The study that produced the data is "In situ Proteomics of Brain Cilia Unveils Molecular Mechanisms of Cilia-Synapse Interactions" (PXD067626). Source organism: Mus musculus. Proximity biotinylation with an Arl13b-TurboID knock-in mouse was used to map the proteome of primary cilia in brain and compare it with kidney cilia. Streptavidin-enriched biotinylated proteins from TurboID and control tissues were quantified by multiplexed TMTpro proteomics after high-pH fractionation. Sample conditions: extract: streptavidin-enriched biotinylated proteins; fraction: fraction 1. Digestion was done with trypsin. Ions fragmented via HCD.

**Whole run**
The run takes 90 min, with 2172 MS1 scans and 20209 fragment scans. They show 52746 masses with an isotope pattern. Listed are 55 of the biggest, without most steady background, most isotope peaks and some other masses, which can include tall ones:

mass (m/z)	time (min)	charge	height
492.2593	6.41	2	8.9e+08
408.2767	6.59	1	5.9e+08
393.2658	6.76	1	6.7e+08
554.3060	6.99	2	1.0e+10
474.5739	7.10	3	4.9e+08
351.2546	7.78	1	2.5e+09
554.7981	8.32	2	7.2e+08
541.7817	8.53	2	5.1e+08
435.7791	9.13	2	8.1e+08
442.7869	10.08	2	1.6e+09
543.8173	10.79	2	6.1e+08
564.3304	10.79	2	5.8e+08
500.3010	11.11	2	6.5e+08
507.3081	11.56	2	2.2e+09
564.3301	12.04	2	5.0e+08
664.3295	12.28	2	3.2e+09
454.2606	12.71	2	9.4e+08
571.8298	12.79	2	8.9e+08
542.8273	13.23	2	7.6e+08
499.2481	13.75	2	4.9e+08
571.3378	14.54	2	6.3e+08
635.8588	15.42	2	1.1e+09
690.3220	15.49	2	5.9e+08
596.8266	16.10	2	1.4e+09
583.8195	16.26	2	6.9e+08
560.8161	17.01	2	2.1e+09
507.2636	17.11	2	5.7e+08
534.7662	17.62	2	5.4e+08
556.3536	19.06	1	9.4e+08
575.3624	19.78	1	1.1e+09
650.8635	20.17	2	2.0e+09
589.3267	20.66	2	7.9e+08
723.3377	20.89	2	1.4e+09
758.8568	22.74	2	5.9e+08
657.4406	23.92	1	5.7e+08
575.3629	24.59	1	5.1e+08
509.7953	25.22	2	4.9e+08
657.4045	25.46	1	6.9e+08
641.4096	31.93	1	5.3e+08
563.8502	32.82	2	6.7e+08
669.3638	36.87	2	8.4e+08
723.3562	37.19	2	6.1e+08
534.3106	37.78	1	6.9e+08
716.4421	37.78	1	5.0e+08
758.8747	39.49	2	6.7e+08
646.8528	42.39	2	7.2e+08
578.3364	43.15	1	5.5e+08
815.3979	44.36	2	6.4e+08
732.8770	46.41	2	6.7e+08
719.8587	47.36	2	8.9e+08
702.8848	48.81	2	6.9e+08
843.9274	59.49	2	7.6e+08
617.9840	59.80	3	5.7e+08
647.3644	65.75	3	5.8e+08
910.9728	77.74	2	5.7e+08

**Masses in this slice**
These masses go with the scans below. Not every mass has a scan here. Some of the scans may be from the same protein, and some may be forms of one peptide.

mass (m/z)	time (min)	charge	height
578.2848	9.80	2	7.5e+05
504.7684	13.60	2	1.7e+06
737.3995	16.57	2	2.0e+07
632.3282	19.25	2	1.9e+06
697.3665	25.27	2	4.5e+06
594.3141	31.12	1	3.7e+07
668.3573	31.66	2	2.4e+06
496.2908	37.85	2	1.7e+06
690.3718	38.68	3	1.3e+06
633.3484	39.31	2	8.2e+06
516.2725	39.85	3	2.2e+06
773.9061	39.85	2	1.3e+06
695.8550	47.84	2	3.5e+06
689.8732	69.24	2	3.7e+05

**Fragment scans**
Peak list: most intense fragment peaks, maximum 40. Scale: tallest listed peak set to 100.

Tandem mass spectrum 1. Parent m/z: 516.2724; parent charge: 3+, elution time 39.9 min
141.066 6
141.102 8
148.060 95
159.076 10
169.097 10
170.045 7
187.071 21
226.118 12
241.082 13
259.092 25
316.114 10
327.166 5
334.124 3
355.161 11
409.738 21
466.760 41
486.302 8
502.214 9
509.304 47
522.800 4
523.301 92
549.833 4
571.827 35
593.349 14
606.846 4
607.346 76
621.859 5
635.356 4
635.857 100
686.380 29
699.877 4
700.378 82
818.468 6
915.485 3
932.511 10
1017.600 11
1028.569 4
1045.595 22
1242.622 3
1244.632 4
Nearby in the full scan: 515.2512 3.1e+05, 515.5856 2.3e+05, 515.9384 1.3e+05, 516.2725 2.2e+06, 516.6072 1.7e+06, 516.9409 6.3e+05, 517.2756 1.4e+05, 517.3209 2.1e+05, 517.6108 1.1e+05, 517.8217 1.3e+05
Leading candidate: (+304.21)-RIEDNLPAGEE
Chance of being right: 99%
Protein: Trafficking protein particle complex subunit 3 (Trappc3, O55013)
Marked peaks:
141.066 6 none
141.102 8 int. PA-CO
148.060 95 y1
159.076 10 int. GE-CO
169.097 10 int. PA
170.045 7 none
187.071 21 int. GE
226.118 12 int. PAG
241.082 13 none
259.092 25 y2-H2O
316.114 10 y3-H2O
327.166 5 none
334.124 3 y3
355.161 11 int. PAGE
409.738 21 b4^2
466.760 41 b5^2
486.302 8 none
502.214 9 y5
509.304 47 none
522.800 4 none
523.301 92 b6^2
549.833 4 none
571.827 35 b7^2
593.349 14 none
606.846 4 none
607.346 76 b8^2
621.859 5 none
635.356 4 none
635.857 100 b9^2
686.380 29 none
699.877 4 none
700.378 82 b10^2
818.468 6 b4
915.485 3 b5-NH3
932.511 10 b5
1017.600 11 a6
1028.569 4 b6-NH3
1045.595 22 b6
1242.622 3 none
1244.632 4 none

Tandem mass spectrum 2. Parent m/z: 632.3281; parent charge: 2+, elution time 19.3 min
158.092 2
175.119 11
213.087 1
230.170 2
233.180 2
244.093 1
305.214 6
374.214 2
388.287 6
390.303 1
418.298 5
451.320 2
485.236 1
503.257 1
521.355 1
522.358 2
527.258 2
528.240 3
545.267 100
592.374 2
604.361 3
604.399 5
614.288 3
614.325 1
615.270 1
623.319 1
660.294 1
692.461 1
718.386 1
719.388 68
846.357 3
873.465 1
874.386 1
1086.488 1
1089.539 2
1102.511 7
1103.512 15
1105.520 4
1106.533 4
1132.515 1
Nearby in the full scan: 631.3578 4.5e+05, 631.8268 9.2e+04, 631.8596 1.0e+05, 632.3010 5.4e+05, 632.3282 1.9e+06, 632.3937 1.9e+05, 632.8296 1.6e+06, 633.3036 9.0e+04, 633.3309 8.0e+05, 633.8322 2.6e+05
Leading candidate: (+304.21)-LGEDPGSER
Chance of being right: 99%
Protein: AP-5 complex subunit zeta-1 (Ap5z1, Q3U829)
Marked peaks:
158.092 2 y1-NH3
175.119 11 y1
213.087 1 int. DP
230.170 2 none
233.180 2 none
244.093 1 none
305.214 6 tag ion
374.214 2 none
388.287 6 none
390.303 1 a1
418.298 5 b1
451.320 2 none
485.236 1 none
503.257 1 none
521.355 1 none
522.358 2 none
527.258 2 y5-H2O
528.240 3 y5-NH3
545.267 100 y5
592.374 2 none
604.361 3 b3
604.399 5 none
614.288 3 none
614.325 1 none
615.270 1 none
623.319 1 prec-H2O^2
660.294 1 y6
692.461 1 none
718.386 1 none
719.388 68 b4
846.357 3 y8
873.465 1 b6
874.386 1 none
1086.488 1 none
1089.539 2 b8
1102.511 7 none
1103.512 15 none
1105.520 4 none
1106.533 4 none
1132.515 1 none

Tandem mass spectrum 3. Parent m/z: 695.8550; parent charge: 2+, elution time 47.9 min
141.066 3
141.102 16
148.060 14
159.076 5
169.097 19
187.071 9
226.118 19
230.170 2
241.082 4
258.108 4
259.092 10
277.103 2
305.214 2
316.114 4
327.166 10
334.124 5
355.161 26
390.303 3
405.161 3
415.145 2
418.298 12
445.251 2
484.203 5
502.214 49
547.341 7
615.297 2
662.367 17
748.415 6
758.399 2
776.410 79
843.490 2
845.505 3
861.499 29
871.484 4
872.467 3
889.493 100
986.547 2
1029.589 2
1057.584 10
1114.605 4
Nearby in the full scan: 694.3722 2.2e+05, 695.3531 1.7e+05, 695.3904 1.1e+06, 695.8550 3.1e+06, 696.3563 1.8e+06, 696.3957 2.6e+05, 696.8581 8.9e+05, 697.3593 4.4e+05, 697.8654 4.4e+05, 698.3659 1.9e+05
Relative to scan 1, this peptide measures about 156.10 Da lighter. Recurring here: scan 1's y1, y3 and y5. Shifted by that mass: that scan's b4 to 662.367 (b3 here), b5 to 776.410 (b4 here), b6 to 889.493 (b5 here).
Leading candidate: (+304.21)-IEDNLPAGEE
Chance of being right: 99%
Protein: Trafficking protein particle complex subunit 3 (Trappc3, O55013)
Marked peaks:
141.066 3 none
141.102 16 int. PA-CO
148.060 14 y1
159.076 5 int. GE-CO
169.097 19 int. PA
187.071 9 int. GE
226.118 19 int. PAG
230.170 2 none
241.082 4 none
258.108 4 int. AGE
259.092 10 y2-H2O
277.103 2 y2
305.214 2 tag ion
316.114 4 y3-H2O
327.166 10 none
334.124 5 y3
355.161 26 int. PAGE
390.303 3 a1
405.161 3 y4
415.145 2 none
418.298 12 b1
445.251 2 none
484.203 5 y5-H2O
502.214 49 y5
547.341 7 b2
615.297 2 y6
662.367 17 b3
748.415 6 a4
758.399 2 b4-H2O
776.410 79 b4
843.490 2 none
845.505 3 none
861.499 29 a5
871.484 4 b5-H2O
872.467 3 b5-NH3
889.493 100 b5
986.547 2 b6
1029.589 2 a7
1057.584 10 b7
1114.605 4 b8

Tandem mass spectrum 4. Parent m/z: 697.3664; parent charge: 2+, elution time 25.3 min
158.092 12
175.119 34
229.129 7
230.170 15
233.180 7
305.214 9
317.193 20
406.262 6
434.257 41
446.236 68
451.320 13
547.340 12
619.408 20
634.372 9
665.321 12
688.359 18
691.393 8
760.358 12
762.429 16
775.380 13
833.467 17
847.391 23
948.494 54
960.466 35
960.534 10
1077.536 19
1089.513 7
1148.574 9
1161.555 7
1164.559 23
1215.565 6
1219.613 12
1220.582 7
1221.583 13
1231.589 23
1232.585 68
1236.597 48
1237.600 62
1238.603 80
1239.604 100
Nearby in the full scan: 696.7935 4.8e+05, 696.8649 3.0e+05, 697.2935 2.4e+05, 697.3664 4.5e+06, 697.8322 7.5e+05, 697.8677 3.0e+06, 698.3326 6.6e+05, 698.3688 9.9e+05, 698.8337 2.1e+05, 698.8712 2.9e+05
Leading candidate: (+304.21)-ELSGAADEAAR
Chance of being right: 99%
Protein: ATP synthase F(1) complex subunit delta, mitochondrial (Atp5f1d, Q9D3D9)
Marked peaks:
158.092 12 y1-NH3
175.119 34 y1
229.129 7 y2-NH3
230.170 15 none
233.180 7 none
305.214 9 tag ion
317.193 20 y3
406.262 6 a1
434.257 41 b1
446.236 68 y4
451.320 13 none
547.340 12 b2
619.408 20 none
634.372 9 b3
665.321 12 none
688.359 18 prec-H2O^2
691.393 8 b4
760.358 12 y8
762.429 16 b5
775.380 13 none
833.467 17 b6
847.391 23 y9
948.494 54 b7
960.466 35 y10
960.534 10 none
1077.536 19 b8
1089.513 7 none
1148.574 9 b9
1161.555 7 none
1164.559 23 none
1215.565 6 none
1219.613 12 b10
1220.582 7 none
1221.583 13 none
1231.589 23 none
1232.585 68 none
1236.597 48 none
1237.600 62 none
1238.603 80 none
1239.604 100 none

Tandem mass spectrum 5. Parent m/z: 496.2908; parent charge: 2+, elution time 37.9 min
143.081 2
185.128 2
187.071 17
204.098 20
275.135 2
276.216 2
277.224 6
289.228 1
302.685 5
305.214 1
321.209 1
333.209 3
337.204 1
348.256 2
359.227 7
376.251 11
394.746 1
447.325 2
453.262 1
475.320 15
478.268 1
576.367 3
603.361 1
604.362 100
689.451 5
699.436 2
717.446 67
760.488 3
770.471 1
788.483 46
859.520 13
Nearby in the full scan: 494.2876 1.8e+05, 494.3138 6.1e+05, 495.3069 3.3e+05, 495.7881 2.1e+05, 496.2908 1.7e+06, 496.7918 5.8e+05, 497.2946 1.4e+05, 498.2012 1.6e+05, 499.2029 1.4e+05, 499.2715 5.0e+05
Leading candidate: (+304.21)-AVELAAN
Chance of being right: 99%
Protein: Transketolase (Tkt, P40142)
Marked peaks:
143.081 2 int. AA
185.128 2 int. LA
187.071 17 y2-NH3
204.098 20 y2
275.135 2 y3
276.216 2 none
277.224 6 none
289.228 1 none
302.685 5 none
305.214 1 tag ion
321.209 1 none
333.209 3 none
337.204 1 none
348.256 2 a1
359.227 7 none
376.251 11 b1
394.746 1 none
447.325 2 a2
453.262 1 none
475.320 15 b2
478.268 1 none
576.367 3 a3
603.361 1 none
604.362 100 b3
689.451 5 a4
699.436 2 b4-H2O
717.446 67 b4
760.488 3 a5
770.471 1 b5-H2O
788.483 46 b5
859.520 13 b6

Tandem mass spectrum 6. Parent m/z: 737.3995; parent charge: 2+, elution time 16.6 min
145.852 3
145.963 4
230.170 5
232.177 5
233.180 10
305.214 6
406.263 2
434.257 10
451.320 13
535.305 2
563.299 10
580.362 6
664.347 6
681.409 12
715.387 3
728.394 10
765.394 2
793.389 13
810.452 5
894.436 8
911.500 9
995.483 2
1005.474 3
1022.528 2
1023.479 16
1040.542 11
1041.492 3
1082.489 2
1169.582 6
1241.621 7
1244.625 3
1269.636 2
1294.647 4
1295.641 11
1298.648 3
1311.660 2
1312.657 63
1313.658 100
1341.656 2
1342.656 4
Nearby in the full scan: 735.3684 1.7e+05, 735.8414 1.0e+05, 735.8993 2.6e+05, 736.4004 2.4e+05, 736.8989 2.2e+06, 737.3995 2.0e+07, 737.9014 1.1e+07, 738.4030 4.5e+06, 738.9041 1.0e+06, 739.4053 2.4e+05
Leading candidate: (+304.21)-EETETEK(+304.21)
Chance of being right: 99%
Protein: Proteasome activator complex subunit 4 (Psme4, Q5SSW2)
Marked peaks:
145.852 3 none
145.963 4 none
230.170 5 none
232.177 5 none
233.180 10 none
305.214 6 tag ion
406.263 2 a1
434.257 10 b1
451.320 13 y1
535.305 2 a2
563.299 10 b2
580.362 6 y2
664.347 6 b3
681.409 12 y3
715.387 3 none
728.394 10 prec-H2O^2
765.394 2 a4
793.389 13 b4
810.452 5 y4
894.436 8 b5
911.500 9 y5
995.483 2 a6
1005.474 3 b6-H2O
1022.528 2 y6-H2O
1023.479 16 b6
1040.542 11 y6
1041.492 3 none
1082.489 2 none
1169.582 6 none
1241.621 7 none
1244.625 3 none
1269.636 2 none
1294.647 4 none
1295.641 11 none
1298.648 3 none
1311.660 2 none
1312.657 63 none
1313.658 100 none
1341.656 2 none
1342.656 4 none

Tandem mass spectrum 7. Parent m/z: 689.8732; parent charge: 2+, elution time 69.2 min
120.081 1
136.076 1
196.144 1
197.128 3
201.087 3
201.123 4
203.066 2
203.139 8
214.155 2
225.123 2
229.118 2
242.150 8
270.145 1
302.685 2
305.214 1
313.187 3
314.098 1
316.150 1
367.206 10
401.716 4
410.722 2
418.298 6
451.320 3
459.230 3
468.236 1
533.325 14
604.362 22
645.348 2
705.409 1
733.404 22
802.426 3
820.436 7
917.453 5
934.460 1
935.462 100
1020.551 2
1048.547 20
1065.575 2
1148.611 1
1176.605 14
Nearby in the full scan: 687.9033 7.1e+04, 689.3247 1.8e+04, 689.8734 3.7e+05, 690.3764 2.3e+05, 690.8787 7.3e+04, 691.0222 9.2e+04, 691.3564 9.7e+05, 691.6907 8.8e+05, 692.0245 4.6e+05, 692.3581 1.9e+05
Leading candidate: (+304.21)-LDAESDLQLA
Chance of being right: 99%
Protein: Proteasome activator complex subunit 4 (Psme4, Q5SSW2)
Marked peaks:
120.081 1 none
136.076 1 none
196.144 1 none
197.128 3 none
201.087 3 int. AE
201.123 4 int. DL-CO
203.066 2 int. SD
203.139 8 y2
214.155 2 int. LQ-CO
225.123 2 none
229.118 2 int. DL
242.150 8 int. LQ
270.145 1 none
302.685 2 none
305.214 1 tag ion
313.187 3 y3-H2O
314.098 1 none
316.150 1 int. SDL
367.206 10 none
401.716 4 none
410.722 2 none
418.298 6 b1
451.320 3 none
459.230 3 none
468.236 1 none
533.325 14 b2
604.362 22 b3
645.348 2 none
705.409 1 a4
733.404 22 b4
802.426 3 b5-H2O
820.436 7 b5
917.453 5 b6-H2O
934.460 1 none
935.462 100 b6
1020.551 2 a7
1048.547 20 b7
1065.575 2 none
1148.611 1 a8
1176.605 14 b8

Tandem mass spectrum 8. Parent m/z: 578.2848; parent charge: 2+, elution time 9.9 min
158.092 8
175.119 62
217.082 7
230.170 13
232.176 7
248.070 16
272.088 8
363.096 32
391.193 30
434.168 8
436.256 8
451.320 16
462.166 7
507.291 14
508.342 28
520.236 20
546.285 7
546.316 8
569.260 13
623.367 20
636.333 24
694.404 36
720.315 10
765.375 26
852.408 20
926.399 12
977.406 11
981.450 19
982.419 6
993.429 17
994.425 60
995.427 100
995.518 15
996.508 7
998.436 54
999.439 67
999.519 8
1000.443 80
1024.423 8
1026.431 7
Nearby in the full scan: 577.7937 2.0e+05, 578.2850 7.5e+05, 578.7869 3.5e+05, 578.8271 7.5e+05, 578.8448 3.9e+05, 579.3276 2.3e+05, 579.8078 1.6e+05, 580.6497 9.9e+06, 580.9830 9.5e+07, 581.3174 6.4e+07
Leading candidate: (+304.21)-MAEESER
Chance of being right: 99%
Protein: Merlin (Nf2, P46662)
Marked peaks:
158.092 8 y1-NH3
175.119 62 y1
217.082 7 none
230.170 13 none
232.176 7 none
248.070 16 none
272.088 8 none
363.096 32 none
391.193 30 y3
434.168 8 none
436.256 8 b1
451.320 16 none
462.166 7 none
507.291 14 b2
508.342 28 none
520.236 20 y4
546.285 7 none
546.316 8 none
569.260 13 none
623.367 20 none
636.333 24 b3
694.404 36 none
720.315 10 y6
765.375 26 b4
852.408 20 b5
926.399 12 none
977.406 11 none
981.450 19 b6
982.419 6 none
993.429 17 none
994.425 60 none
995.427 100 none
995.518 15 none
996.508 7 none
998.436 54 none
999.439 67 none
999.519 8 none
1000.443 80 none
1024.423 8 none
1026.431 7 none

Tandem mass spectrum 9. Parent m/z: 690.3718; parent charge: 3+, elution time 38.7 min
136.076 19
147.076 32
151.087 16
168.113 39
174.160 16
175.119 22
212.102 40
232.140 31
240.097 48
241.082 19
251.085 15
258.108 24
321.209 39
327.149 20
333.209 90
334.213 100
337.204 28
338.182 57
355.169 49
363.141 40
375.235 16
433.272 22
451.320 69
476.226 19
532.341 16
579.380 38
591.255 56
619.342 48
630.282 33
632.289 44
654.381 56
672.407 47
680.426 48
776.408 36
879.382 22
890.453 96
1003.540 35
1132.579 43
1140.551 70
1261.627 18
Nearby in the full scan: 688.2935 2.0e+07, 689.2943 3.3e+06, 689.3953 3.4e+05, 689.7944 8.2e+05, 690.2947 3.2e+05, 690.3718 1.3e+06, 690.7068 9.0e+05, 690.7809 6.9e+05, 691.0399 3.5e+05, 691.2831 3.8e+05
Leading candidate: (+304.21)-QVEDGGLEEQTQK(+304.21)
Chance of being right: 99%
Protein: MICAL-like protein 1 (Micall1, Q8BGT6)
Marked peaks:
136.076 19 none
147.076 32 none
151.087 16 none
168.113 39 none
174.160 16 none
175.119 22 none
212.102 40 none
232.140 31 none
240.097 48 none
241.082 19 none
251.085 15 none
258.108 24 none
321.209 39 none
327.149 20 none
333.209 90 none
334.213 100 none
337.204 28 none
338.182 57 none
355.169 49 none
363.141 40 none
375.235 16 none
433.272 22 b1
451.320 69 y1
476.226 19 none
532.341 16 b2
579.380 38 y2
591.255 56 none
619.342 48 none
630.282 33 none
632.289 44 none
654.381 56 none
672.407 47 none
680.426 48 y3
776.408 36 b4
879.382 22 none
890.453 96 b6
1003.540 35 b7
1132.579 43 b8
1140.551 70 none
1261.627 18 b9

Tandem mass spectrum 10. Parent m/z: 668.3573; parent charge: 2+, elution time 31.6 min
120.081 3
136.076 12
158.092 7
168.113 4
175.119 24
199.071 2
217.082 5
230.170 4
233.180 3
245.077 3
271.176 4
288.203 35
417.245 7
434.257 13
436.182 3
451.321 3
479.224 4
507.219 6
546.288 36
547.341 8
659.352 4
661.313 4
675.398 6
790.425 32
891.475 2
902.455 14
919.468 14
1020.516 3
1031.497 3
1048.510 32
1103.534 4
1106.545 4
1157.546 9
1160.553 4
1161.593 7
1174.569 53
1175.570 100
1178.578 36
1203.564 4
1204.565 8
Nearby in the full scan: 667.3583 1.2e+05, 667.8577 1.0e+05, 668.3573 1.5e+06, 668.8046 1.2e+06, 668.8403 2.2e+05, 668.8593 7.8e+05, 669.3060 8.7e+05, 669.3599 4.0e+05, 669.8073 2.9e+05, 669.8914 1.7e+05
Leading candidate: (+304.21)-EIQDEELR
Chance of being right: 99%
Protein: AP-5 complex subunit zeta-1 (Ap5z1, Q3U829)
Marked peaks:
120.081 3 none
136.076 12 none
158.092 7 y1-NH3
168.113 4 none
175.119 24 y1
199.071 2 none
217.082 5 int. DE-CO
230.170 4 none
233.180 3 none
245.077 3 int. DE
271.176 4 y2-NH3
288.203 35 y2
417.245 7 y3
434.257 13 b1
436.182 3 none
451.321 3 none
479.224 4 none
507.219 6 none
546.288 36 y4
547.341 8 b2
659.352 4 prec-H2O^2
661.313 4 y5
675.398 6 b3
790.425 32 b4
891.475 2 a5
902.455 14 y7
919.468 14 b5
1020.516 3 a6
1031.497 3 none
1048.510 32 b6
1103.534 4 none
1106.545 4 none
1157.546 9 none
1160.553 4 none
1161.593 7 b7
1174.569 53 none
1175.570 100 none
1178.578 36 none
1203.564 4 none
1204.565 8 none

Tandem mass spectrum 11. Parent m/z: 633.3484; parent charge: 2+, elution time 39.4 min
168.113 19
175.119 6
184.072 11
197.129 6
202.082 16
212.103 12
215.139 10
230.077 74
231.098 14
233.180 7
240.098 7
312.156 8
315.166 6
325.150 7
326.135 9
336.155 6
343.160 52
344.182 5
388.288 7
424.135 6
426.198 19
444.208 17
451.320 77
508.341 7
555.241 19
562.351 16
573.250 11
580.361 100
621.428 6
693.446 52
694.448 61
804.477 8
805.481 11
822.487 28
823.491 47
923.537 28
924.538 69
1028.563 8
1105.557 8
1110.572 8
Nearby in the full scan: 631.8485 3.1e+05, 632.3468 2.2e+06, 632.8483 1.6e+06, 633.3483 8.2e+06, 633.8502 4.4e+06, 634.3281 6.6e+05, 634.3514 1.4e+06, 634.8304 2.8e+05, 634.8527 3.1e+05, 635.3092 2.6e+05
Leading candidate: NDLTEIEK(+304.21)
Chance of being right: 99%
Protein: Proteasome activator complex subunit 4 (Psme4, Q5SSW2)
Marked peaks:
168.113 19 none
175.119 6 none
184.072 11 none
197.129 6 int. LT-H2O
202.082 16 a2
212.103 12 none
215.139 10 int. LT
230.077 74 b2
231.098 14 int. TE
233.180 7 none
240.098 7 none
312.156 8 none
315.166 6 a3
325.150 7 b3-H2O
326.135 9 b3-NH3
336.155 6 none
343.160 52 b3
344.182 5 int. LTE
388.288 7 none
424.135 6 none
426.198 19 b4-H2O
444.208 17 b4
451.320 77 y1
508.341 7 none
555.241 19 b5-H2O
562.351 16 y2-H2O
573.250 11 b5
580.361 100 y2
621.428 6 none
693.446 52 y3
694.448 61 none
804.477 8 y4-H2O
805.481 11 none
822.487 28 y4
823.491 47 none
923.537 28 y5
924.538 69 none
1028.563 8 none
1105.557 8 none
1110.572 8 none

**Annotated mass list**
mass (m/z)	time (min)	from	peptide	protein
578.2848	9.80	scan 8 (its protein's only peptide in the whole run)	(+304.21)-MAEESER	Nf2 (rests on one peptide)
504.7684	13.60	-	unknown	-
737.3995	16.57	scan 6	(+304.21)-EETETEK(+304.21)	Psme4
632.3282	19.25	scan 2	(+304.21)-LGEDPGSER	Ap5z1
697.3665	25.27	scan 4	(+304.21)-ELSGAADEAAR	Atp5f1d
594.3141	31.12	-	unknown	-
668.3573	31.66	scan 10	(+304.21)-EIQDEELR	Ap5z1
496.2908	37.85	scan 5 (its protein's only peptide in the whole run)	(+304.21)-AVELAAN	Tkt (rests on one peptide)
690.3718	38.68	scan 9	(+304.21)-QVEDGGLEEQTQK(+304.21)	Micall1
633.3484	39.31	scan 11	NDLTEIEK(+304.21)	Psme4
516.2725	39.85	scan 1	(+304.21)-RIEDNLPAGEE	Trappc3
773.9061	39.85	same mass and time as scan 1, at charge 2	(+304.21)-RIEDNLPAGEE	Trappc3
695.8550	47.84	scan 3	(+304.21)-IEDNLPAGEE	Trappc3
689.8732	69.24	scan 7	(+304.21)-LDAESDLQLA	Psme4

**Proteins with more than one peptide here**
- Scans 1 and 3: 2 peptides of Trafficking protein particle complex subunit 3 (Trappc3, O55013). These scans cover residues 170-180 of its 180 residues.
- Scans 2 and 10: 2 peptides of AP-5 complex subunit zeta-1 (Ap5z1, Q3U829). These scans cover residues 15-22 and 356-364 of its 807 residues.
- Scans 6, 7 and 11: 3 peptides of Proteasome activator complex subunit 4 (Psme4, Q5SSW2). These scans cover residues 44-53, 527-534 and 568-574 of its 1843 residues.